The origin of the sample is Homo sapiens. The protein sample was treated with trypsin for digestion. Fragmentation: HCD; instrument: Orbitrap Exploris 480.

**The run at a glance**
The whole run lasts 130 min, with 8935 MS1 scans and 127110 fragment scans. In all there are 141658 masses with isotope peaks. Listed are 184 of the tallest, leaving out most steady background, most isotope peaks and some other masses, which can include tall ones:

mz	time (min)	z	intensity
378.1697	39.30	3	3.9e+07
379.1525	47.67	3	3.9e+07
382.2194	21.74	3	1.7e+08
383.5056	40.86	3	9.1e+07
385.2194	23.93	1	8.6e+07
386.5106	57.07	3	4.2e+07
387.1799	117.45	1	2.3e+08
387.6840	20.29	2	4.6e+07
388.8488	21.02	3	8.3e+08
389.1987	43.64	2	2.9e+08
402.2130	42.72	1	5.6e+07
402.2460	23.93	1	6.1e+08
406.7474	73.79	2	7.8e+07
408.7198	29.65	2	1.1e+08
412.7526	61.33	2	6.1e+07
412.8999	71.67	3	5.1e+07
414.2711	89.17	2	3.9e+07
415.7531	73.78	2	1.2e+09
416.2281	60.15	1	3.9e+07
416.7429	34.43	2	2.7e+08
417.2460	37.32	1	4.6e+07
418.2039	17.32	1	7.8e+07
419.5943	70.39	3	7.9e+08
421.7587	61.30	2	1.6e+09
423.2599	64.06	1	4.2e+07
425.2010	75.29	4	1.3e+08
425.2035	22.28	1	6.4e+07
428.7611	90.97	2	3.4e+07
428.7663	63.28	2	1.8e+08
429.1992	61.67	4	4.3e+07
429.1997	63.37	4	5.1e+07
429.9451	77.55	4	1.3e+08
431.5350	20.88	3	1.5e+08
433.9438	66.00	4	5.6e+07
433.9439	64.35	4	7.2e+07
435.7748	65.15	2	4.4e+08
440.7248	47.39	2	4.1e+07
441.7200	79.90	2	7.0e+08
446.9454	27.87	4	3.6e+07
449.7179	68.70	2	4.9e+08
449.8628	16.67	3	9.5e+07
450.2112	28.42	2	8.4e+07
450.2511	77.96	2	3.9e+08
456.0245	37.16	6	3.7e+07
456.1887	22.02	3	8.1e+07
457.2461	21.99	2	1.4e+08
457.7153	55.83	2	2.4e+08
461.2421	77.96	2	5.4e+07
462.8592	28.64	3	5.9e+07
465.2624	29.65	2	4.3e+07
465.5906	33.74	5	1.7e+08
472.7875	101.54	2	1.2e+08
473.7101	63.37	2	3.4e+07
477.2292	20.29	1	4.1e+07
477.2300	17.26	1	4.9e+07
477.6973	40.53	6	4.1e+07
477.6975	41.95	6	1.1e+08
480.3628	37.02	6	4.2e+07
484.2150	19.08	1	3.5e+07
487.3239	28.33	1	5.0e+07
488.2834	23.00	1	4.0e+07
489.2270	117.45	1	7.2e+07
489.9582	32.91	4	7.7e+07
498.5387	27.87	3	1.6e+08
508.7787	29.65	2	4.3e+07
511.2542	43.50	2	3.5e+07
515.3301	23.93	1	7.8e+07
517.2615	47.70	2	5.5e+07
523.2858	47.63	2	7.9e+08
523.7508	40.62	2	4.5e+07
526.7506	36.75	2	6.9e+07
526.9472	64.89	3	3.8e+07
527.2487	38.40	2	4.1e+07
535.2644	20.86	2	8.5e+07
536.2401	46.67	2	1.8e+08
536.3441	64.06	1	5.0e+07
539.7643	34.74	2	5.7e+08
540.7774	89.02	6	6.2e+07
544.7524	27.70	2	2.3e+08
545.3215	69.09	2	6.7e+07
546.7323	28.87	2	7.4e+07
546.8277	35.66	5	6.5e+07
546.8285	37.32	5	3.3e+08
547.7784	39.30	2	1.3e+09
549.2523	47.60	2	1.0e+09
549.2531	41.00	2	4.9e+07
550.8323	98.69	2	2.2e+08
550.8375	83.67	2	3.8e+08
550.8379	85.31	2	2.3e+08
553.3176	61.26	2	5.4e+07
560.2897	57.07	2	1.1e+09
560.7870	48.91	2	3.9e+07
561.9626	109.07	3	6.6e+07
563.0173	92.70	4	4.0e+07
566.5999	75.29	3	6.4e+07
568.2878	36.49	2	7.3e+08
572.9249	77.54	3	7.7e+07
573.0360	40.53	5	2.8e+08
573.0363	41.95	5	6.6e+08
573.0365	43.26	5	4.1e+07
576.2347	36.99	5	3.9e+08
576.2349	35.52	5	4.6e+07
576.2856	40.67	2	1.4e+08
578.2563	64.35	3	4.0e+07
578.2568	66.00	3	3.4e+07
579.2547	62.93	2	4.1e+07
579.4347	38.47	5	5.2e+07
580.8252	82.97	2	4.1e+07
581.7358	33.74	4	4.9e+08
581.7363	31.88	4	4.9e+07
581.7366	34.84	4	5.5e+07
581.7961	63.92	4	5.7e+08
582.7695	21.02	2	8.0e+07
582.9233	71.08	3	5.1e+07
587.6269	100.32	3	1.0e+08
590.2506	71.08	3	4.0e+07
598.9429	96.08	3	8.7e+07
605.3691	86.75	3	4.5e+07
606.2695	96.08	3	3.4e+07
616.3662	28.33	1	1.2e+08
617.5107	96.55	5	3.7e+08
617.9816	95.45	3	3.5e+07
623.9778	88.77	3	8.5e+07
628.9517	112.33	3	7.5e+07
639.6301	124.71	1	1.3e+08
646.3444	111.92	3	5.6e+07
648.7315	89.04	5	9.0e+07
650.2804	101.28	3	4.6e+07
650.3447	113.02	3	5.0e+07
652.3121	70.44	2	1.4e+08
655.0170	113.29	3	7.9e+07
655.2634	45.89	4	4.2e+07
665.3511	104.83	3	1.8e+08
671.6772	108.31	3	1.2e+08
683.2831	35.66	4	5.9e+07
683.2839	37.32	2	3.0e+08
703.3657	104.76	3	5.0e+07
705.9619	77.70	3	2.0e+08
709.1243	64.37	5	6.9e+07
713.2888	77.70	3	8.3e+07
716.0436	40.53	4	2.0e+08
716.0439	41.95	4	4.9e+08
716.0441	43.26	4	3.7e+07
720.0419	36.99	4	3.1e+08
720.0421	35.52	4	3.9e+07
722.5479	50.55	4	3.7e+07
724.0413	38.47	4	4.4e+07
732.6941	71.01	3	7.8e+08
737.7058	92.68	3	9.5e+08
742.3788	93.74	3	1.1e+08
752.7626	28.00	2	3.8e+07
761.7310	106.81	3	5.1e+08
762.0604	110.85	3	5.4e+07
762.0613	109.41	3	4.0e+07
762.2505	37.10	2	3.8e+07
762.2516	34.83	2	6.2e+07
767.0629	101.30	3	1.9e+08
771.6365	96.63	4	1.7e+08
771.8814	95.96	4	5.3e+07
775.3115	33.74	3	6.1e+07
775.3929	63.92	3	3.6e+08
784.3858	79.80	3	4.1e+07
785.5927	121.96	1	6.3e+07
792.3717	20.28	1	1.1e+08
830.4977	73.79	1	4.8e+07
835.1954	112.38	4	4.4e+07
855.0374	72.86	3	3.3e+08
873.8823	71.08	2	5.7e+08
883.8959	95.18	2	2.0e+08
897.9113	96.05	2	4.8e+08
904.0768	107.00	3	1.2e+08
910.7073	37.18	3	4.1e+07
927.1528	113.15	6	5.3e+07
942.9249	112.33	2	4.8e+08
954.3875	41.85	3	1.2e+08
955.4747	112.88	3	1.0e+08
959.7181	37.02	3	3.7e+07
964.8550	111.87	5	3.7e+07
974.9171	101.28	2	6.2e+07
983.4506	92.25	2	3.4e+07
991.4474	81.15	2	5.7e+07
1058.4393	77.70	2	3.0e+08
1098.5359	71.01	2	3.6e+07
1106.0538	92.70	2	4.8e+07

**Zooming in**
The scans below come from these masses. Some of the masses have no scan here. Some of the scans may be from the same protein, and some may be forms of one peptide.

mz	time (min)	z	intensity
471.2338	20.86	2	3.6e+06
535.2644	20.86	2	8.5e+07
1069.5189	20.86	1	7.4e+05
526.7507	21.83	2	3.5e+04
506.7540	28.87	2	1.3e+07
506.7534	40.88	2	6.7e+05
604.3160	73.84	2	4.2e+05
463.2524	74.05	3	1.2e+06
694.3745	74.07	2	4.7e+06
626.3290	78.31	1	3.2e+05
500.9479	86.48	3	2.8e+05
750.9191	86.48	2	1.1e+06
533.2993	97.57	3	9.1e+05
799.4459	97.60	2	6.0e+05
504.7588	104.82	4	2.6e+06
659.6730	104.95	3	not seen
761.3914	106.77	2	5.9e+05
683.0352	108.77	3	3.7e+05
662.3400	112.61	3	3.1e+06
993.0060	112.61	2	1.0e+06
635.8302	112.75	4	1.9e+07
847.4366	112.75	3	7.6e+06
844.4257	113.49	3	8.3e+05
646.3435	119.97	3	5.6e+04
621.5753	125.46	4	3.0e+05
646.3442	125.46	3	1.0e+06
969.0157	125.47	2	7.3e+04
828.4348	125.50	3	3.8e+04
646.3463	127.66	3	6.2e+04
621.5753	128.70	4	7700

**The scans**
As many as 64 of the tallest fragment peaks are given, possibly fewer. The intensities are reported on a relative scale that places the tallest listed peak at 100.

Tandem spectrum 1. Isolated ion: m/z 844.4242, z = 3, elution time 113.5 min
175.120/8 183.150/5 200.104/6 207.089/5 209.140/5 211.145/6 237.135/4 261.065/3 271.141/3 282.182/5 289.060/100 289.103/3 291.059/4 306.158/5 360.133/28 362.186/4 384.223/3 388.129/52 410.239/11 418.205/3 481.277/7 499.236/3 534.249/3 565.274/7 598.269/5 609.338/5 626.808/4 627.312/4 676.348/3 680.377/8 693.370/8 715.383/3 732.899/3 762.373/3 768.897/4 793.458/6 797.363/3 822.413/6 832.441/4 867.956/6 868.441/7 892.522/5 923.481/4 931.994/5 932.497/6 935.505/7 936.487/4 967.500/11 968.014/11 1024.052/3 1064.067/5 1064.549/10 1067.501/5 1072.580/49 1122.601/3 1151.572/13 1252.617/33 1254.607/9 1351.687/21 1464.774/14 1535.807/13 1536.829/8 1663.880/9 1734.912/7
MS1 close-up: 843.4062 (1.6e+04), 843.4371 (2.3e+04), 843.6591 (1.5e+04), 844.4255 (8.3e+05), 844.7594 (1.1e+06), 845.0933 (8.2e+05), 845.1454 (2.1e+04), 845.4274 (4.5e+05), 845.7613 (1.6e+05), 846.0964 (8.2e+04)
Annotated peaks:
* 175.120 = y1
* 418.205 = y3
* 565.274 = y4
* 693.370 = y5
* 822.413 = y6
* 935.505 = y7
* 1064.549 = y8
* 1151.572 = y9
* 1252.617 = y10
* 626.808 = y10++
* 1351.687 = y11
* 676.348 = y11++
* 1464.774 = y12
* 732.899 = y12++
* 1535.807 = y13
* 1663.880 = y14
* 832.441 = y14++
* 1734.912 = y15
* 867.956 = y15++
* 931.994 = y16++
* 967.500 = y17++
* 1024.052 = y18++
* 1072.580 = y19++
* 715.383 = y19+++
* 289.060 = b2
* 388.129 = b3
* 598.269 = b5
* 797.363 = b7
* 1067.501 = b10
* 534.249 = b10++
* 923.481 = y16-NH3++
* 1064.067 = y19-NH3++
* 261.065 = a2
* 360.133 = a3
* 183.150 = int(PL-CO)
* 200.104 = int(AQ)
* 209.140 = int(HV-CO)
* 211.145 = int(PL)
* 237.135 = int(HV)
* 271.141 = int(AQA)
* 282.182 = int(PLA)
* 384.223 = int(LAQA)
* 410.239 = int(PLAQ)
* 481.277 = int(PLAQA)
* 609.338 = int(PLAQAQ)
* 627.312 = y10++ iso1
* 932.497 = y16++ iso1
Rank 1: C[Trioxidation]HVPLAQAQALVTSELEKFQDR [0.90]

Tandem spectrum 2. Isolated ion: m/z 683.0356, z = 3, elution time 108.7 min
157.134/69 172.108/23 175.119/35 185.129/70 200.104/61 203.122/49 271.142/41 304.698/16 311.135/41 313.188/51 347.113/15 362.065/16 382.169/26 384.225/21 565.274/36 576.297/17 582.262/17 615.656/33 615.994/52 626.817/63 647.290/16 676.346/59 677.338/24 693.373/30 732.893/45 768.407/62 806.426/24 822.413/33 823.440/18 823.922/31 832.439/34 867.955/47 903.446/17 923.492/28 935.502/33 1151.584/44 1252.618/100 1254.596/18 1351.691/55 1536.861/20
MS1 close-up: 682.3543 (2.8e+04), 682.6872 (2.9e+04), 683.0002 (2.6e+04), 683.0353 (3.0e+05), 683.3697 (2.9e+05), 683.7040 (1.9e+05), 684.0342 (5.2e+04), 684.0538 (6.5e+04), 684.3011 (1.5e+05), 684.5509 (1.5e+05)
Compared with scan 1, this peptide measures about 484.17 Da lighter. Shared peaks include scan 1's y9, y10, y10++, y11, y11++, y12++, y14++ and y15++. Moved by the same mass: scan 1's b7 to 313.188 (b3 here).
Annotated peaks:
* 175.119 = y1
* 565.274 = y4
* 693.373 = y5
* 822.413 = y6
* 935.502 = y7
* 1151.584 = y9
* 576.297 = y9++
* 1252.618 = y10
* 626.817 = y10++
* 1351.691 = y11
* 676.346 = y11++
* 732.893 = y12++
* 768.407 = y13++
* 832.439 = y14++
* 867.955 = y15++
* 185.129 = b2
* 313.188 = b3
* 384.225 = b4
* 823.440 = y14-H2O++
* 823.922 = y14-NH3++
* 157.134 = a2
* 172.108 = int(AQ-CO)
* 200.104 = int(AQ)
* 271.142 = int(AQA)
Rank 1: LAQAQALVTSELEKFQDR [0.99]

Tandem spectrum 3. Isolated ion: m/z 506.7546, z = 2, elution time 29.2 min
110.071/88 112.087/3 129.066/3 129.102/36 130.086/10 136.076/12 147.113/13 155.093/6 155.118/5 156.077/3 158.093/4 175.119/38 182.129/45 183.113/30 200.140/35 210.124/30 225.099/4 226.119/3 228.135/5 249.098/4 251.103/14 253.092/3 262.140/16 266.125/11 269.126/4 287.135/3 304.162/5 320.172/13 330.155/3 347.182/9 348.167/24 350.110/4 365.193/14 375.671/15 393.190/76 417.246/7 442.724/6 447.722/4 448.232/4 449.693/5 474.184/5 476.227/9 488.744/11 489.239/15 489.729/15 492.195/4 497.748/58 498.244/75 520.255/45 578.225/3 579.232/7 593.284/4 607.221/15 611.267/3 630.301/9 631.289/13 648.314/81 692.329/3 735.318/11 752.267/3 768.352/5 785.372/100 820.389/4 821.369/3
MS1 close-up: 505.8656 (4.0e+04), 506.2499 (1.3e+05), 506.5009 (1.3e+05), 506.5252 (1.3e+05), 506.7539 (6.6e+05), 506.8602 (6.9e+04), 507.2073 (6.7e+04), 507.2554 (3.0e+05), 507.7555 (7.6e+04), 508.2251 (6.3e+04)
Annotated peaks:
* 175.119 = y1
* 304.162 = y2
* 417.246 = y3
* 520.255 = y4
* 648.314 = y5
* 785.372 = y6
* 393.190 = y6++
* 442.724 = y7++
* 228.135 = b2
* 365.193 = b3
* 158.093 = y1-NH3
* 287.135 = y2-NH3
* 630.301 = y5-H2O
* 631.289 = y5-NH3
* 768.352 = y6-NH3
* 210.124 = b2-H2O
* 347.182 = b3-H2O
* 348.167 = b3-NH3
* 476.227 = b4-NH3
* 579.232 = b5-NH3
* 821.369 = b7-NH3
* 200.140 = a2
* 497.748 = p-H2O++
* 498.244 = p-NH3++
* 266.125 = int(HQ)
* 110.071 = imm. H
* 112.087 = imm. R-NH3
Rank 1: QVHQCIER [0.99]

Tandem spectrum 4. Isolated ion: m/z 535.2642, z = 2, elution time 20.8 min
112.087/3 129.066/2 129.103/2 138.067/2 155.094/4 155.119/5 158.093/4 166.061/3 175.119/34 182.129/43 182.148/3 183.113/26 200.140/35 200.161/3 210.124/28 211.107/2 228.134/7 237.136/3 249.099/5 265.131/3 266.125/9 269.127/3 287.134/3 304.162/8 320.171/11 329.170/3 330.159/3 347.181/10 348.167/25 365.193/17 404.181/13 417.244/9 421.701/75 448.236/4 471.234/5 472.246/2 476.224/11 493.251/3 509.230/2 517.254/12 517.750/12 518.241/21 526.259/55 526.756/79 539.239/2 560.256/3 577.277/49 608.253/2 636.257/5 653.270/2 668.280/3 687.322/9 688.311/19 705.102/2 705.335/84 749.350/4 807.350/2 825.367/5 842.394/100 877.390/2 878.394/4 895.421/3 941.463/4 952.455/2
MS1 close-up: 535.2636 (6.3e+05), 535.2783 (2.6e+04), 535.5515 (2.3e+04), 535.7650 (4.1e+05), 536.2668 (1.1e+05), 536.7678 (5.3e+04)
Relative to scan 3, the neutral mass is about 57.02 Da heavier. The peaks in common include that scan's b2, b3, y1, y2 and y3. Shifted by that mass, divided by the ion's charge: that scan's y4 to 577.277, y5 to 705.335, y6 to 842.394, y6++ to 421.701, y7++ to 471.234.
Annotated peaks:
* 175.119 = y1
* 304.162 = y2
* 417.244 = y3
* 577.277 = y4
* 705.335 = y5
* 842.394 = y6
* 421.701 = y6++
* 941.463 = y7
* 471.234 = y7++
* 228.134 = b2
* 365.193 = b3
* 493.251 = b4
* 158.093 = y1-NH3
* 287.134 = y2-NH3
* 687.322 = y5-H2O
* 688.311 = y5-NH3
* 825.367 = y6-NH3
* 210.124 = b2-H2O
* 211.107 = b2-NH3
* 347.181 = b3-H2O
* 348.167 = b3-NH3
* 476.224 = b4-NH3
* 636.257 = b5-NH3
* 200.140 = a2
* 526.259 = p-H2O++
* 526.756 = p-NH3++
* 237.136 = int(VH)
* 266.125 = int(HQ)
* 539.239 = int(HQC[Carbamidomethyl]I)
* 112.087 = imm. R-NH3
Rank 1: QVHQC[Carbamidomethyl]IER [0.99]

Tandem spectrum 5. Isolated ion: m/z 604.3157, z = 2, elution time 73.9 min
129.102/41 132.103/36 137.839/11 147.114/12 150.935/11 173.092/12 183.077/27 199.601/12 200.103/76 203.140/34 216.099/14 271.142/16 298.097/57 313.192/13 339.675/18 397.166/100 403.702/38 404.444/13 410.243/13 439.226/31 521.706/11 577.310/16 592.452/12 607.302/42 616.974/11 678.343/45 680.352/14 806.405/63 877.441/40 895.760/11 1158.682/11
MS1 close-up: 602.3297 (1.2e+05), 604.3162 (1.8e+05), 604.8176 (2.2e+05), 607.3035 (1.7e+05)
Annotated peaks:
* 132.103 = y1
* 203.140 = y2
* 298.097 = b2
* 397.166 = b3
* 607.302 = b5
* 678.343 = b6
* 339.675 = b6++
* 806.405 = b7
* 403.702 = b7++
* 877.441 = b8
* 439.226 = b8++
* 200.103 = int(AQ)
* 271.142 = int(AQA)
* 410.243 = int(PLAQ)
Rank 1: C[Carbamidomethyl]HVPLAQAQAL [0.99]

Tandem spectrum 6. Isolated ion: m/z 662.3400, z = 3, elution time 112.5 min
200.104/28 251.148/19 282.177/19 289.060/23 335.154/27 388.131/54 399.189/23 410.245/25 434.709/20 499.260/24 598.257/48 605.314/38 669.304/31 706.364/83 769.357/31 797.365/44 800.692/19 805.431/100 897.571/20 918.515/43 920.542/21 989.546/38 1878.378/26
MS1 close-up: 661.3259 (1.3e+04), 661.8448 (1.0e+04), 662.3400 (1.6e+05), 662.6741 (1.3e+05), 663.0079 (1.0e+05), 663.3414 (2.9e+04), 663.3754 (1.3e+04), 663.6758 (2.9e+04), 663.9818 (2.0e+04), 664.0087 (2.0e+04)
Relative to scan 1, the neutral mass is about 546.25 Da lighter. The peaks in common include that scan's b2, b3, b5 and b7. Moved by the same mass: that scan's y9 to 605.314 (y5 here), y10 to 706.364 (y6 here), y11 to 805.431 (y7 here), y12 to 918.515 (y8 here), y13 to 989.546 (y9 here).
Annotated peaks:
* 605.314 = y5
* 706.364 = y6
* 805.431 = y7
* 918.515 = y8
* 989.546 = y9
* 289.060 = b2
* 388.131 = b3
* 598.257 = b5
* 669.304 = b6
* 335.154 = b6++
* 797.365 = b7
* 399.189 = b7++
* 434.709 = b8++
* 200.104 = int(AQ)
Rank 1: C[Trioxidation]HVPLAQAQALVTSELEK [0.90]

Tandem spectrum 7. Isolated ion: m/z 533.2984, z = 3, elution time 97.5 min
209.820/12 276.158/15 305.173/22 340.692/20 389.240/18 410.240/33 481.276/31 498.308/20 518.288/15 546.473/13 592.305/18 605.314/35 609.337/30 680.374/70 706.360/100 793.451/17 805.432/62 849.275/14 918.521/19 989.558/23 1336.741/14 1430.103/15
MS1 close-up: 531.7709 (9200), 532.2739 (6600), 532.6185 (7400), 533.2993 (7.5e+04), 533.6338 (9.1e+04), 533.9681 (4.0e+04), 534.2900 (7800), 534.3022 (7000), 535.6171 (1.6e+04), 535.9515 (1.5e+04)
Compared with scan 6, this peptide measures about 387.12 Da lighter. Shared peaks include that scan's y5, y6, y7, y8 and y9. Moved by the same mass: that scan's b7 to 410.240 (b4 here).
Annotated peaks:
* 276.158 = y2
* 389.240 = y3
* 518.288 = y4
* 605.314 = y5
* 706.360 = y6
* 805.432 = y7
* 918.521 = y8
* 989.558 = y9
* 410.240 = b4
* 481.276 = b5
* 609.337 = b6
* 680.374 = b7
* 793.451 = b8
* 592.305 = b6-NH3
Rank 1: PLAQAQALVTSELEK [0.99]

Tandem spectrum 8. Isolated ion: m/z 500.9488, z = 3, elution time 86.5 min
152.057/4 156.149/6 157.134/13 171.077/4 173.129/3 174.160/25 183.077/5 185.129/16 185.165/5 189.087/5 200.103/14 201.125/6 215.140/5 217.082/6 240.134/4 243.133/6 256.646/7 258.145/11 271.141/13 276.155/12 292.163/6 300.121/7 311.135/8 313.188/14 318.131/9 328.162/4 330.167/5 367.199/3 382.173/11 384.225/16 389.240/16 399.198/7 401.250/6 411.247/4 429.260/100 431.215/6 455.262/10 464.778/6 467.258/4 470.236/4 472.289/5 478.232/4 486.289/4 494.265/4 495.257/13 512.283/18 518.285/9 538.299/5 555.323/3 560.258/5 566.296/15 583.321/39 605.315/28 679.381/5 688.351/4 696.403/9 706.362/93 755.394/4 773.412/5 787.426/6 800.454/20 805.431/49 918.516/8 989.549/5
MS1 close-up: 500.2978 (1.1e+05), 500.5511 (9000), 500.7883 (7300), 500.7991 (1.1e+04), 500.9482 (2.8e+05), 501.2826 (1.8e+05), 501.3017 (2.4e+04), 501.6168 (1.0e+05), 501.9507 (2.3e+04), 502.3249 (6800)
Relative to scan 7, this peptide measures about 97.05 Da lighter. The peaks in common include scan 7's y2, y3, y4, y5, y6, y7, y8 and y9. Shifted by that mass: that scan's b4 to 313.188 (b3 here), b5 to 384.225 (b4 here), b6 to 512.283 (b5 here), b7 to 583.321 (b6 here), b8 to 696.403 (b7 here).
Annotated peaks:
* 276.155 = y2
* 389.240 = y3
* 518.285 = y4
* 605.315 = y5
* 706.362 = y6
* 805.431 = y7
* 918.516 = y8
* 989.549 = y9
* 185.129 = b2
* 313.188 = b3
* 384.225 = b4
* 512.283 = b5
* 583.321 = b6
* 696.403 = b7
* 258.145 = y2-H2O
* 688.351 = y6-H2O
* 787.426 = y7-H2O
* 367.199 = b4-NH3
* 495.257 = b5-NH3
* 566.296 = b6-NH3
* 679.381 = b7-NH3
* 157.134 = a2
* 555.323 = a6
* 171.077 = int(TS-H2O)
* 173.129 = int(VT-CO)
* 189.087 = int(TS)
* 200.103 = int(AQ)
* 201.125 = int(VT)
* 215.140 = int(EL-CO)
* 217.082 = int(SE)
* 243.133 = int(EL)
* 271.141 = int(AQA)
* 300.121 = int(TSE-H2O)
* 318.131 = int(TSE)
* 328.162 = int(QAQ)
* 330.167 = int(SEL)
* 399.198 = int(AQAQ)
* 431.215 = int(TSEL)
Rank 1: LAQAQALVTSELEK [0.99]

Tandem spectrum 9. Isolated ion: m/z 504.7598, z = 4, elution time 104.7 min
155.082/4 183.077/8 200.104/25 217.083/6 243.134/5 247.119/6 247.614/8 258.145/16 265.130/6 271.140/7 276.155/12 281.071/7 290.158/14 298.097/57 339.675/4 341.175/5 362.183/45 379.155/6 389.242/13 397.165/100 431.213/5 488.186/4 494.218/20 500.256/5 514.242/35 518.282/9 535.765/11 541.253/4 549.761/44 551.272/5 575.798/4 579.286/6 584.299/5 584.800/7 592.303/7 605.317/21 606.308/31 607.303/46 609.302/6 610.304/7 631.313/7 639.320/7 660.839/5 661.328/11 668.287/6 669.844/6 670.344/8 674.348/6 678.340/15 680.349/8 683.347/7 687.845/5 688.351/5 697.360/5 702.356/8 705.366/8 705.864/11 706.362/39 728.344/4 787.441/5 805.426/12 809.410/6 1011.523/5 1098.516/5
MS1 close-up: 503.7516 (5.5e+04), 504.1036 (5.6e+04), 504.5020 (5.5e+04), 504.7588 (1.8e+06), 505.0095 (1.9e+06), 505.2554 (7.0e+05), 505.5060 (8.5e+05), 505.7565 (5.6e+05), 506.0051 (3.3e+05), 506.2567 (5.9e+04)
Annotated peaks: no ion series assigned
Rank 1: no peptide assigned

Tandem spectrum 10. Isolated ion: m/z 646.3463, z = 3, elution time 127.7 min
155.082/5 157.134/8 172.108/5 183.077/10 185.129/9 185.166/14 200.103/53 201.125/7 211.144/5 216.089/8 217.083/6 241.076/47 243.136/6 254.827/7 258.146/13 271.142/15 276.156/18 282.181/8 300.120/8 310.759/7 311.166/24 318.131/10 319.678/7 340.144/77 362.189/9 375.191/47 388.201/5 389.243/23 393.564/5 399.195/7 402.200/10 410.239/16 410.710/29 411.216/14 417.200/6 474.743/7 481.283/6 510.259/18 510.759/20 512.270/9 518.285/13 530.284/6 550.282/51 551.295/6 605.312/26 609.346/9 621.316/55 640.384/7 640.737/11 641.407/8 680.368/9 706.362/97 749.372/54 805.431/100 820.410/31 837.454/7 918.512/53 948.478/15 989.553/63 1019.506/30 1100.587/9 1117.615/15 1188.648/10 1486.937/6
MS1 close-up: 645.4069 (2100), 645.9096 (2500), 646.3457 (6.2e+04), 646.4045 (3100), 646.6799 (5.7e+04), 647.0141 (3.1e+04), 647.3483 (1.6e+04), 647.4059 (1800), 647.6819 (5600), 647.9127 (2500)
Compared with scan 6, the neutral mass is about 47.98 Da lighter. Recurring here: scan 6's y5, y6, y7, y8 and y9. Shifted by that mass, divided by the ion's charge: scan 6's b2 to 241.076, b3 to 340.144, b5 to 550.282, b6 to 621.316, b6++ to 311.166.
Annotated peaks:
* 276.156 = y2
* 389.243 = y3
* 518.285 = y4
* 605.312 = y5
* 706.362 = y6
* 805.431 = y7
* 918.512 = y8
* 989.553 = y9
* 1117.615 = y10
* 1188.648 = y11
* 241.076 = b2
* 340.144 = b3
* 550.282 = b5
* 621.316 = b6
* 311.166 = b6++
* 749.372 = b7
* 375.191 = b7++
* 820.410 = b8
* 410.710 = b8++
* 948.478 = b9
* 474.743 = b9++
* 1019.506 = b10
* 510.259 = b10++
* 258.146 = y2-H2O
* 1100.587 = y10-NH3
* 402.200 = b8-NH3++
* 157.134 = int(LA-CO)
* 172.108 = int(AQ-CO)
* 185.129 = int(LA)
* 200.103 = int(AQ)
* 201.125 = int(VT)
* 211.144 = int(PL)
* 217.083 = int(SE)
* 243.136 = int(EL)
* 271.142 = int(AQA)
* 282.181 = int(PLA)
* 300.120 = int(TSE-H2O)
* 318.131 = int(TSE)
* 410.239 = int(PLAQ)
* 417.200 = int(VTSE)
* 510.759 = b10++ iso1
Rank 1: CHVPLAQAQALVTSELEK [0.99]

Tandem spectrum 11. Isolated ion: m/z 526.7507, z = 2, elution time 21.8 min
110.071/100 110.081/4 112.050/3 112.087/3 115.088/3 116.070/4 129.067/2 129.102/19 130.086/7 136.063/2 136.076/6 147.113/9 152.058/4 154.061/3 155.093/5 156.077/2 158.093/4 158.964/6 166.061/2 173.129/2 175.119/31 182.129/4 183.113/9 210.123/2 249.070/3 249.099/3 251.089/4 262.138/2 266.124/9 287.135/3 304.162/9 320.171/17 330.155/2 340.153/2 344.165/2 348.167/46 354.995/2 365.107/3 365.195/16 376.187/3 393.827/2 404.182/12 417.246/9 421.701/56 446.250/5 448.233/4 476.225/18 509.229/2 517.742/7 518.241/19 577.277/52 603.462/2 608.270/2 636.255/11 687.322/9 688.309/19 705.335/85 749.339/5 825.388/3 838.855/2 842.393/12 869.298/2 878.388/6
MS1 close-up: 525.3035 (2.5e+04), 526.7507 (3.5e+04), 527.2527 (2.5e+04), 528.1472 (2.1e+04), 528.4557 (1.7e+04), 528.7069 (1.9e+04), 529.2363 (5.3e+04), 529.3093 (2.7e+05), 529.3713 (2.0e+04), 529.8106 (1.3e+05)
Against scan 4, the neutral mass is about 17.03 Da lighter. Recurring here: that scan's y1, y2, y3, y4, y5, y6 and y6++. Shifted by that mass: scan 4's b3 to 348.167, b4 to 476.225.
Annotated peaks:
* 175.119 = y1
* 304.162 = y2
* 417.246 = y3
* 577.277 = y4
* 705.335 = y5
* 842.393 = y6
* 421.701 = y6++
* 348.167 = b3
* 476.225 = b4
* 636.255 = b5
* 749.339 = b6
* 878.388 = b7
* 158.093 = y1-NH3
* 287.135 = y2-NH3
* 687.322 = y5-H2O
* 688.309 = y5-NH3
* 344.165 = y5-H2O++
* 330.155 = b3-H2O
* 183.113 = a2
* 320.171 = a3
* 448.233 = a4
* 517.742 = p-H2O++
* 518.241 = p-NH3++
* 266.124 = int(HQ)
* 365.195 = int(VHQ)
* 110.071 = imm. H
* 112.087 = imm. R-NH3
Rank 1: [Gln->pyro-Glu]-QVHQC[Carbamidomethyl]IER [0.99]

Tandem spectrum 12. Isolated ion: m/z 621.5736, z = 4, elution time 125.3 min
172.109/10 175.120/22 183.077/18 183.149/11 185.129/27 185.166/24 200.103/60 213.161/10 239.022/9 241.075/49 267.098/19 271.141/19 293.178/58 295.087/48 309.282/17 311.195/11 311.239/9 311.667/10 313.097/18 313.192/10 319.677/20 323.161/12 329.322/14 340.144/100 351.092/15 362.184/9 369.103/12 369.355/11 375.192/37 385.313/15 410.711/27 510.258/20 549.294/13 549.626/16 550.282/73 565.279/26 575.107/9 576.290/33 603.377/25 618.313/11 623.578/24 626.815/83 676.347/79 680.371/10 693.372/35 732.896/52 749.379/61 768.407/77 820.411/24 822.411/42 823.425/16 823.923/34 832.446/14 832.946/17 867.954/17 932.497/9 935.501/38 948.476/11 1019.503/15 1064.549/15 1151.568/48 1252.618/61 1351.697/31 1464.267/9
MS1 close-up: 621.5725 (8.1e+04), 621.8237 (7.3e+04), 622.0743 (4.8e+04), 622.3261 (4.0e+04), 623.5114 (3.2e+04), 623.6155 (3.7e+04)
Relative to scan 1, this peptide measures about 47.99 Da lighter. The peaks in common include that scan's y9, y10, y10++, y11, y11++, y12++, y14++ and y15++. Shifted by that mass: that scan's b2 to 241.075, b3 to 340.144, b5 to 550.282, b7 to 749.379, b10 to 1019.503.
Annotated peaks:
* 175.120 = y1
* 565.279 = y4
* 693.372 = y5
* 822.411 = y6
* 935.501 = y7
* 1064.549 = y8
* 1151.568 = y9
* 576.290 = y9++
* 1252.618 = y10
* 626.815 = y10++
* 1351.697 = y11
* 676.347 = y11++
* 732.896 = y12++
* 768.407 = y13++
* 832.446 = y14++
* 867.954 = y15++
* 241.075 = b2
* 340.144 = b3
* 550.282 = b5
* 749.379 = b7
* 375.192 = b7++
* 820.411 = b8
* 410.711 = b8++
* 948.476 = b9
* 1019.503 = b10
* 510.258 = b10++
* 823.425 = y14-H2O++
* 823.923 = y14-NH3++
* 172.109 = int(AQ-CO)
* 185.129 = int(LA)
* 185.166 = int(LV-CO)
* 200.103 = int(AQ)
* 213.161 = int(LV)
* 271.141 = int(AQA)
* 832.946 = y14++ iso1
Rank 1: CHVPLAQAQALVTSELEKFQDR [0.99]

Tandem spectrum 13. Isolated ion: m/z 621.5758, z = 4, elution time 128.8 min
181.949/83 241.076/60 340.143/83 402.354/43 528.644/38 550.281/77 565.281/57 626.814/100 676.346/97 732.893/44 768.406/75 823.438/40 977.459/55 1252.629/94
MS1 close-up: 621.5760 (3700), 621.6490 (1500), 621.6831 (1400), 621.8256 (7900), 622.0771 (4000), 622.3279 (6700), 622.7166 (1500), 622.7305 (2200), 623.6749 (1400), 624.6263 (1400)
Same precursor as scan 12, but 4 min later. The peaks in common include that scan's b3, b5, y4, y10, y10++, y11++, y12++ and y13++.
Annotated peaks:
* 565.281 = y4
* 1252.629 = y10
* 626.814 = y10++
* 676.346 = y11++
* 732.893 = y12++
* 768.406 = y13++
* 241.076 = b2
* 340.143 = b3
* 550.281 = b5
* 823.438 = y14-H2O++
Rank 1: CHVPLAQAQALVTSELEKFQDR [0.90]

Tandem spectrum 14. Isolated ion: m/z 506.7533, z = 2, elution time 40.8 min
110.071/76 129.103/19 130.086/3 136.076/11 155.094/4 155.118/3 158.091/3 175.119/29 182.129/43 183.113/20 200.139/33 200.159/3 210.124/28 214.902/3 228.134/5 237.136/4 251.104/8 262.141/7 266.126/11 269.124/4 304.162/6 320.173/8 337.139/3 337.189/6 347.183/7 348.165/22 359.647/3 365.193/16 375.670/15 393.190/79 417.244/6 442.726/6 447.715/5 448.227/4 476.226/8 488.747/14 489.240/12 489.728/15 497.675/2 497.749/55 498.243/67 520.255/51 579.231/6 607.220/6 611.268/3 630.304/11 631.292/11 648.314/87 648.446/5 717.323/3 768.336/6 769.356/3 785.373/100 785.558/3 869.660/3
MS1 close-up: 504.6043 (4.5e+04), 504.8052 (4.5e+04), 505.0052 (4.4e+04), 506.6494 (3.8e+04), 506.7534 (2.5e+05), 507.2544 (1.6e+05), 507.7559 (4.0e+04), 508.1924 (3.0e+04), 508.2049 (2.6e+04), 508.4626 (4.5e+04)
Same precursor as scan 3, but 12 min later. Recurring here: that scan's y1, y2, y3, y4, y5, y6, y6++ and y7++.
Annotated peaks:
* 175.119 = y1
* 304.162 = y2
* 417.244 = y3
* 520.255 = y4
* 648.314 = y5
* 785.373 = y6
* 393.190 = y6++
* 442.726 = y7++
* 228.134 = b2
* 365.193 = b3
* 158.091 = y1-NH3
* 630.304 = y5-H2O
* 631.292 = y5-NH3
* 210.124 = b2-H2O
* 347.183 = b3-H2O
* 348.165 = b3-NH3
* 476.226 = b4-NH3
* 579.231 = b5-NH3
* 200.139 = a2
* 497.749 = p-H2O++
* 498.243 = p-NH3++
* 237.136 = int(VH)
* 266.126 = int(HQ)
* 110.071 = imm. H
Rank 1: QVHQCIER [0.99]

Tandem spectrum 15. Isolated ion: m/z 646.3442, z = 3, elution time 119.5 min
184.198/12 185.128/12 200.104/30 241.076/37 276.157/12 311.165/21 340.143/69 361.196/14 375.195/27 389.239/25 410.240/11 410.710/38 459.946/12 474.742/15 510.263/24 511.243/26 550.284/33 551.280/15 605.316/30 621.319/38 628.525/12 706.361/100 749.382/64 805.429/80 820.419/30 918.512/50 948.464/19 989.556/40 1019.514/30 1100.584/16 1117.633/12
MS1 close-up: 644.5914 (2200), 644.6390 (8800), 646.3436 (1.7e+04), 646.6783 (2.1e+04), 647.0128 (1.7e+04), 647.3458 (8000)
Same precursor as scan 10, but 8 min earlier. Shared peaks include scan 10's b10++, y2, y3, y5, y6, y7, y8 and y9.
Annotated peaks:
* 276.157 = y2
* 389.239 = y3
* 605.316 = y5
* 706.361 = y6
* 805.429 = y7
* 918.512 = y8
* 989.556 = y9
* 241.076 = b2
* 340.143 = b3
* 550.284 = b5
* 621.319 = b6
* 311.165 = b6++
* 749.382 = b7
* 375.195 = b7++
* 820.419 = b8
* 410.710 = b8++
* 948.464 = b9
* 474.742 = b9++
* 1019.514 = b10
* 510.263 = b10++
* 1100.584 = y10-NH3
* 185.128 = int(LA)
* 200.104 = int(AQ)
* 410.240 = int(PLAQ)
Rank 1: CHVPLAQAQALVTSELEK [0.99]

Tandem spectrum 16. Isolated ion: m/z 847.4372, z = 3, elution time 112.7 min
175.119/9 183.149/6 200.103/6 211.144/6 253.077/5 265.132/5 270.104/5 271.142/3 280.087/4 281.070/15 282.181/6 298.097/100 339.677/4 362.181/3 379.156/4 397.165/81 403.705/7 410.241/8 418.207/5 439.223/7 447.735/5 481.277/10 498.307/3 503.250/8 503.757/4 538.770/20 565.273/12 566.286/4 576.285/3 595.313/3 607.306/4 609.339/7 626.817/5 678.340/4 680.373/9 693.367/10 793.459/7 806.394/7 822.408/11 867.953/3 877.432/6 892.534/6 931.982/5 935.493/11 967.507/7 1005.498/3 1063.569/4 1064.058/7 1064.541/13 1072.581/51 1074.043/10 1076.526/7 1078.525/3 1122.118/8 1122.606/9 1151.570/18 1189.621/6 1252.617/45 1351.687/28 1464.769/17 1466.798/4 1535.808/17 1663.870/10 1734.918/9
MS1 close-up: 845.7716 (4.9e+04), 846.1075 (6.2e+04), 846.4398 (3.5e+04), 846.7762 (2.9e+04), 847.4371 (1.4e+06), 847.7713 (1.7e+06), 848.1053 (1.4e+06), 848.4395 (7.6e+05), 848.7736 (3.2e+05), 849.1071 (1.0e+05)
Compared with scan 13, the neutral mass is about 57.02 Da heavier. Shared peaks include that scan's y4, y10 and y10++. Shifted by that mass: that scan's b2 to 298.097, b3 to 397.165, b5 to 607.306.
Annotated peaks:
* 175.119 = y1
* 418.207 = y3
* 565.273 = y4
* 693.367 = y5
* 822.408 = y6
* 935.493 = y7
* 1064.541 = y8
* 1151.570 = y9
* 576.285 = y9++
* 1252.617 = y10
* 626.817 = y10++
* 1351.687 = y11
* 1464.769 = y12
* 1535.808 = y13
* 1663.870 = y14
* 1734.918 = y15
* 867.953 = y15++
* 931.982 = y16++
* 967.507 = y17++
* 1072.581 = y19++
* 1122.118 = y20++
* 298.097 = b2
* 397.165 = b3
* 607.306 = b5
* 678.340 = b6
* 339.677 = b6++
* 806.394 = b7
* 403.705 = b7++
* 877.432 = b8
* 439.223 = b8++
* 1005.498 = b9
* 503.250 = b9++
* 1076.526 = b10
* 538.770 = b10++
* 1189.621 = b11
* 595.313 = b11++
* 1063.569 = y19-H2O++
* 1064.058 = y19-NH3++
* 280.087 = b2-H2O
* 379.156 = b3-H2O
* 270.104 = a2
* 183.149 = int(PL-CO)
* 200.103 = int(AQ)
* 211.144 = int(PL)
* 271.142 = int(AQA)
* 282.181 = int(PLA)
* 410.241 = int(PLAQ)
* 481.277 = int(PLAQA)
* 609.339 = int(PLAQAQ)
Rank 1: C[Carbamidomethyl]HVPLAQAQALVTSELEKFQDR [0.99]

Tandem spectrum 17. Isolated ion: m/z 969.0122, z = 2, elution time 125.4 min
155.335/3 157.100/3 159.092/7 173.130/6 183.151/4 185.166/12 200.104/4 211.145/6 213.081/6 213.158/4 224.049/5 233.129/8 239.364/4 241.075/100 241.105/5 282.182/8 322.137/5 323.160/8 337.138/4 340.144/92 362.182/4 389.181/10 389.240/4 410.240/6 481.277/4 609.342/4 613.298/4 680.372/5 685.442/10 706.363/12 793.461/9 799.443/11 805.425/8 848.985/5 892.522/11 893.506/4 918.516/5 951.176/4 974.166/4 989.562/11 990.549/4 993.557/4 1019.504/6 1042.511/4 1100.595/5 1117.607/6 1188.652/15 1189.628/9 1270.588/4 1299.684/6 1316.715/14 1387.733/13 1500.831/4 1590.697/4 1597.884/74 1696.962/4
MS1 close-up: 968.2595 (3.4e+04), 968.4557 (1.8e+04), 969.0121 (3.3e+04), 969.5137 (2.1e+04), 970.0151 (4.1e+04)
The same neutral mass as scan 15, in a different charge state, but 6 min later. Recurring here: that scan's b2, b3, b10, y3, y6, y7, y8 and y9.
Annotated peaks:
* 389.240 = y3
* 706.363 = y6
* 805.425 = y7
* 918.516 = y8
* 989.562 = y9
* 1117.607 = y10
* 1188.652 = y11
* 1316.715 = y12
* 1387.733 = y13
* 1500.831 = y14
* 1597.884 = y15
* 799.443 = y15++
* 1696.962 = y16
* 848.985 = y16++
* 241.075 = b2
* 340.144 = b3
* 1019.504 = b10
* 1100.595 = y10-NH3
* 1299.684 = y12-NH3
* 322.137 = b3-H2O
* 213.081 = a2
* 183.151 = int(PL-CO)
* 185.166 = int(LV-CO)
* 200.104 = int(AQ)
* 211.145 = int(PL)
* 213.158 = int(LV)
* 282.182 = int(PLA)
* 410.240 = int(PLAQ)
* 481.277 = int(PLAQA)
Rank 1: CHVPLAQAQALVTSELEK [0.99]

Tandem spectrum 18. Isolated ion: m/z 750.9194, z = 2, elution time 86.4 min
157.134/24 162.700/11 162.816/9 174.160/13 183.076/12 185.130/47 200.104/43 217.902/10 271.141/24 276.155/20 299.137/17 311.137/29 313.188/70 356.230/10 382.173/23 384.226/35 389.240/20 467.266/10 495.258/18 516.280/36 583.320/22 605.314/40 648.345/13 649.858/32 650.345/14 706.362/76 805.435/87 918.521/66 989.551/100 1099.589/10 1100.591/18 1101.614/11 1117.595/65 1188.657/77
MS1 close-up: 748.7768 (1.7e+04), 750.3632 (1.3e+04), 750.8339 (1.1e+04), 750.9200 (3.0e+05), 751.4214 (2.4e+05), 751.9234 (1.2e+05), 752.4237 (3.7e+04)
The same neutral mass as scan 8, at another charge and at about the same time. Shared peaks include scan 8's b6, y2, y3, y5, y6, y7, y8 and y9.
Annotated peaks:
* 276.155 = y2
* 389.240 = y3
* 605.314 = y5
* 706.362 = y6
* 805.435 = y7
* 918.521 = y8
* 989.551 = y9
* 1117.595 = y10
* 1188.657 = y11
* 185.130 = b2
* 313.188 = b3
* 384.226 = b4
* 583.320 = b6
* 1099.589 = y10-H2O
* 1100.591 = y10-NH3
* 649.858 = y12-H2O++
* 650.345 = y12-NH3++
* 495.258 = b5-NH3
* 157.134 = a2
* 356.230 = a4
* 200.104 = int(AQ)
* 271.141 = int(AQA)
Rank 1: LAQAQALVTSELEK [0.99]

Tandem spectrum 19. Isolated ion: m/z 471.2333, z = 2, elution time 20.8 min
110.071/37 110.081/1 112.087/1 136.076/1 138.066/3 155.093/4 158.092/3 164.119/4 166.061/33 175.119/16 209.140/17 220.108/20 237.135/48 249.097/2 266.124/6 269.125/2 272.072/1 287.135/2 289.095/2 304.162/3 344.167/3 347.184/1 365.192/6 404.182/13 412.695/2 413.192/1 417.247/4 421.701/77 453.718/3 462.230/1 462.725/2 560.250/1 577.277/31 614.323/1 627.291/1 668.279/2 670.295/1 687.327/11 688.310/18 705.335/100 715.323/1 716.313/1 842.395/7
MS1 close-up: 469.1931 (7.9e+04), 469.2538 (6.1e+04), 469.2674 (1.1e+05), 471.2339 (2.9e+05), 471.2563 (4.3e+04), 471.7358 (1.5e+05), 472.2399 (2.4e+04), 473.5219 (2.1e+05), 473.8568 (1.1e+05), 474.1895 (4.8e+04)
Against scan 14, this peptide measures about 71.04 Da lighter. Shared peaks include scan 14's y1, y2 and y3. Moved by the same mass: that scan's y5 to 577.277 (y4 here).
Annotated peaks:
* 175.119 = y1
* 304.162 = y2
* 417.247 = y3
* 577.277 = y4
* 705.335 = y5
* 842.395 = y6
* 421.701 = y6++
* 237.135 = b2
* 365.192 = b3
* 158.092 = y1-NH3
* 287.135 = y2-NH3
* 560.250 = y4-NH3
* 687.327 = y5-H2O
* 688.310 = y5-NH3
* 344.167 = y5-H2O++
* 412.695 = y6-H2O++
* 413.192 = y6-NH3++
* 347.184 = b3-H2O
* 209.140 = a2
* 462.230 = p-H2O++
* 462.725 = p-NH3++
* 266.124 = int(HQ)
* 289.095 = int(QC[Carbamidomethyl])
* 110.071 = imm. H
* 112.087 = imm. R-NH3
Rank 1: VHQC[Carbamidomethyl]IER [0.99]

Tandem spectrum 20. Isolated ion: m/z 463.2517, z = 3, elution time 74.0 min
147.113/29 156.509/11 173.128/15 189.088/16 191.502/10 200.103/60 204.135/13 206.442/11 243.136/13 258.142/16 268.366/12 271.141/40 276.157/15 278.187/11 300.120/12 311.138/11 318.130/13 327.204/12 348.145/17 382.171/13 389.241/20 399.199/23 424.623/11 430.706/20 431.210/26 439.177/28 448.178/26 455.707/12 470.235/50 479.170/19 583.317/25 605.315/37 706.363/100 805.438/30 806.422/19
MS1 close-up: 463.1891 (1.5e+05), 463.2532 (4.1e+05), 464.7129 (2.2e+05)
Compared with scan 18, this peptide measures about 113.09 Da lighter. Shared peaks include scan 18's y2, y3, y5, y6 and y7. Moved by the same mass: that scan's b3 to 200.103 (b2 here), b4 to 271.141 (b3 here), b6 to 470.235 (b5 here).
Annotated peaks:
* 147.113 = y1
* 276.157 = y2
* 389.241 = y3
* 605.315 = y5
* 706.363 = y6
* 805.438 = y7
* 200.103 = b2
* 271.141 = b3
* 399.199 = b4
* 470.235 = b5
* 583.317 = b6
* 258.142 = y2-H2O
* 382.171 = b4-NH3
* 189.088 = int(TS)
* 243.136 = int(EL)
* 300.120 = int(TSE-H2O)
* 318.130 = int(TSE)
Rank 1: AQAQALVTSELEK [0.99]

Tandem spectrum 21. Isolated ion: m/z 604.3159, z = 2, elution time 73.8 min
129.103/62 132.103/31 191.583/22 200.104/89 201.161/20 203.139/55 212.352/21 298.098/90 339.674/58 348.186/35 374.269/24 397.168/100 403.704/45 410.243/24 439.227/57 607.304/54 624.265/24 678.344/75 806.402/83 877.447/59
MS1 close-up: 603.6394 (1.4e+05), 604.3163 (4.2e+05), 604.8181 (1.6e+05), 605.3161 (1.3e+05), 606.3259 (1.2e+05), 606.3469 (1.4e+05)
Same precursor as scan 5 and at about the same time. The peaks in common include scan 5's b6, b6++, b7, b7++, b8, b8++, y1 and y2.
Annotated peaks:
* 132.103 = y1
* 203.139 = y2
* 298.098 = b2
* 397.168 = b3
* 607.304 = b5
* 678.344 = b6
* 339.674 = b6++
* 806.402 = b7
* 403.704 = b7++
* 877.447 = b8
* 439.227 = b8++
* 200.104 = int(AQ)
* 410.243 = int(PLAQ)
Rank 1: C[Carbamidomethyl]HVPLAQAQAL [0.99]

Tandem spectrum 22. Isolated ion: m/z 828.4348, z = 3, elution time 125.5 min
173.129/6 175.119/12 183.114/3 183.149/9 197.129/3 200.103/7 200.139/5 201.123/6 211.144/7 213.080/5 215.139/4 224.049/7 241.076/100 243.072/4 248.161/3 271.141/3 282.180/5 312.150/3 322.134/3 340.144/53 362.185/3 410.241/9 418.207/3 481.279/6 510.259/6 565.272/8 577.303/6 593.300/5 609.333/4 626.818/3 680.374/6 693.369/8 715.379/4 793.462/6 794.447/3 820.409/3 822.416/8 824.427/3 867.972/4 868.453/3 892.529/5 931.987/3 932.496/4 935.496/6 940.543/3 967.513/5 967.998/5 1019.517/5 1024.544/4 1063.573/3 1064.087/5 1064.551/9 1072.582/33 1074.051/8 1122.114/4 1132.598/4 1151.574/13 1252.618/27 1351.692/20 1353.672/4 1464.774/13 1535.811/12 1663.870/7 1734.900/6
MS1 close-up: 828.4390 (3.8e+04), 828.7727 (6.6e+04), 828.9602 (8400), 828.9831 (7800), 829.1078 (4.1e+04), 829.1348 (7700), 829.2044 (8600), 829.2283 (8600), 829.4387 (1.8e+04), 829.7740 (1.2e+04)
Same neutral mass as scan 13, in a different charge state, but 3 min earlier. Recurring here: that scan's b2, b3, y4, y10 and y10++.
Annotated peaks:
* 175.119 = y1
* 418.207 = y3
* 565.272 = y4
* 693.369 = y5
* 822.416 = y6
* 935.496 = y7
* 1064.551 = y8
* 1151.574 = y9
* 1252.618 = y10
* 626.818 = y10++
* 1351.692 = y11
* 1464.774 = y12
* 1535.811 = y13
* 1663.870 = y14
* 1734.900 = y15
* 867.972 = y15++
* 931.987 = y16++
* 967.513 = y17++
* 1072.582 = y19++
* 1122.114 = y20++
* 241.076 = b2
* 340.144 = b3
* 820.409 = b8
* 1019.517 = b10
* 510.259 = b10++
* 1132.598 = b11
* 1063.573 = y19-H2O++
* 322.134 = b3-H2O
* 1024.544 = b19-H2O++
* 213.080 = a2
* 312.150 = a3
* 173.129 = int(VT-CO)
* 183.114 = int(VT-H2O)
* 183.149 = int(PL-CO)
* 197.129 = int(VP)
* 200.103 = int(AQ)
* 201.123 = int(VT)
* 211.144 = int(PL)
* 271.141 = int(AQA)
* 282.180 = int(PLA)
* 410.241 = int(PLAQ)
* 481.279 = int(PLAQA)
* 609.333 = int(PLAQAQ)
* 932.496 = y16++ iso1
Rank 1: CHVPLAQAQALVTSELEKFQDR [0.90]

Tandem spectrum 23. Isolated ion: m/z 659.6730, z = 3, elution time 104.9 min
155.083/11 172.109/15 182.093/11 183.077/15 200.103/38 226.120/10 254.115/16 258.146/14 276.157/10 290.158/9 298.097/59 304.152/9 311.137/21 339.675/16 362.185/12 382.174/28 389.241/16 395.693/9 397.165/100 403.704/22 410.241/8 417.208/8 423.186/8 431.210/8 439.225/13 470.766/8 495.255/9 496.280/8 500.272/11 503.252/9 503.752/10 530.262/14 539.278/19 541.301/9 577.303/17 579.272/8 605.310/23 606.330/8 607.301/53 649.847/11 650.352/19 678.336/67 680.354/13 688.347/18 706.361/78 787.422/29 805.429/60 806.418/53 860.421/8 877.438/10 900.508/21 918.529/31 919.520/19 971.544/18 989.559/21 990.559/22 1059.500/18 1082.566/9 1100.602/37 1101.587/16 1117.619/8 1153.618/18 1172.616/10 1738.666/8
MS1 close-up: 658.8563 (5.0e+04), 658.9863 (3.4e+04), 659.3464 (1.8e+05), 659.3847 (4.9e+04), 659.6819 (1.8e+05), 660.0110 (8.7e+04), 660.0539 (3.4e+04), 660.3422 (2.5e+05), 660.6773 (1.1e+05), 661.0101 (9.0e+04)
Compared with scan 10, this peptide measures about 39.98 Da heavier. Shared peaks include scan 10's y2, y3, y5, y6, y7, y8 and y9. Shifted by that mass: scan 10's b10 to 1059.500.
Annotated peaks:
* 276.157 = y2
* 389.241 = y3
* 605.310 = y5
* 706.361 = y6
* 805.429 = y7
* 918.529 = y8
* 989.559 = y9
* 1100.602 = y10
* 650.352 = y12++
* 606.330 = y17+++
* 298.097 = b2
* 397.165 = b3
* 607.301 = b5
* 304.152 = b5++
* 678.336 = b6
* 339.675 = b6++
* 403.704 = b7++
* 877.438 = b8
* 439.225 = b8++
* 1059.500 = b10
* 530.262 = b10++
* 258.146 = y2-H2O
* 500.272 = y4-H2O
* 688.347 = y6-H2O
* 787.422 = y7-H2O
* 900.508 = y8-H2O
* 971.544 = y9-H2O
* 1082.566 = y10-H2O
* 1153.618 = y11-H2O
* 577.303 = y11-H2O++
* 860.421 = b8-NH3
* 155.083 = int(AQ[Ammonia-loss]-CO)
* 172.109 = int(AQ-CO)
* 183.077 = int(AQ[Ammonia-loss])
* 200.103 = int(AQ)
* 254.115 = int(AQ[Ammonia-loss]A)
* 311.137 = int(QAQ[Ammonia-loss])
* 382.174 = int(AQAQ[Ammonia-loss])
* 410.241 = int(PLAQ)
* 990.559 = y9 iso1
Rank 1: C[Carbamidomethyl]HVPLAQAQ[Ammonia-loss]ALVTSELEK [0.75]

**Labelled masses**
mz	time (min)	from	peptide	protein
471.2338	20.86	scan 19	VHQC[Carbamidomethyl]IER	FAM136A
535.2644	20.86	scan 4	QVHQC[Carbamidomethyl]IER	FAM136A
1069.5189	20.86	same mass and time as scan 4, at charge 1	QVHQC[Carbamidomethyl]IER	FAM136A
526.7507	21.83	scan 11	[Gln->pyro-Glu]-QVHQC[Carbamidomethyl]IER	FAM136A
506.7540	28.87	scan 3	QVHQCIER	FAM136A
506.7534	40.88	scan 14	QVHQCIER	FAM136A
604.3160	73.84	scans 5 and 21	C[Carbamidomethyl]HVPLAQAQAL	FAM136A
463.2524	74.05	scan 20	AQAQALVTSELEK	FAM136A
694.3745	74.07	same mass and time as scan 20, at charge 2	AQAQALVTSELEK	FAM136A
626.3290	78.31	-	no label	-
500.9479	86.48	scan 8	LAQAQALVTSELEK	FAM136A
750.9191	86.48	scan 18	LAQAQALVTSELEK	FAM136A
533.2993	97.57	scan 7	PLAQAQALVTSELEK	FAM136A
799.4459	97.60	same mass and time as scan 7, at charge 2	PLAQAQALVTSELEK	FAM136A
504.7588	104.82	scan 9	no label	-
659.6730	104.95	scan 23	C[Carbamidomethyl]HVPLAQAQ[Ammonia-loss]ALVTSELEK (uncertain)	FAM136A, if the peptide is right
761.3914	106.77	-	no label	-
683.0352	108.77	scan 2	LAQAQALVTSELEKFQDR	FAM136A
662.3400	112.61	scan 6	C[Trioxidation]HVPLAQAQALVTSELEK	FAM136A
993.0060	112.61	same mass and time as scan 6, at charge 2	C[Trioxidation]HVPLAQAQALVTSELEK	FAM136A
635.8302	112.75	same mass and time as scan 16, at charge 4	C[Carbamidomethyl]HVPLAQAQALVTSELEKFQDR	FAM136A
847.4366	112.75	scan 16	C[Carbamidomethyl]HVPLAQAQALVTSELEKFQDR	FAM136A
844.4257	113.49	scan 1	C[Trioxidation]HVPLAQAQALVTSELEKFQDR	FAM136A
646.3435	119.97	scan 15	CHVPLAQAQALVTSELEK	FAM136A
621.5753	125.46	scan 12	CHVPLAQAQALVTSELEKFQDR	FAM136A
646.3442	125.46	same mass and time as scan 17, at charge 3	CHVPLAQAQALVTSELEK	FAM136A
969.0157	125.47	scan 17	CHVPLAQAQALVTSELEK	FAM136A
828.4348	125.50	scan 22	CHVPLAQAQALVTSELEKFQDR	FAM136A
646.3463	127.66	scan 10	CHVPLAQAQALVTSELEK	FAM136A
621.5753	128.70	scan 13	CHVPLAQAQALVTSELEKFQDR	FAM136A

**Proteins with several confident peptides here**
- Scans 1, 2, 3, 4, 5, 6, 7, 8, 10, 11, 12, 13, 14, 15, 16, 17, 18, 19, 20, 21 and 22: 9 peptides of Protein FAM136A (FAM136A, Q96C01). These scans cover residues 49-78 of its 138 residues. Scan 23 may belong here too.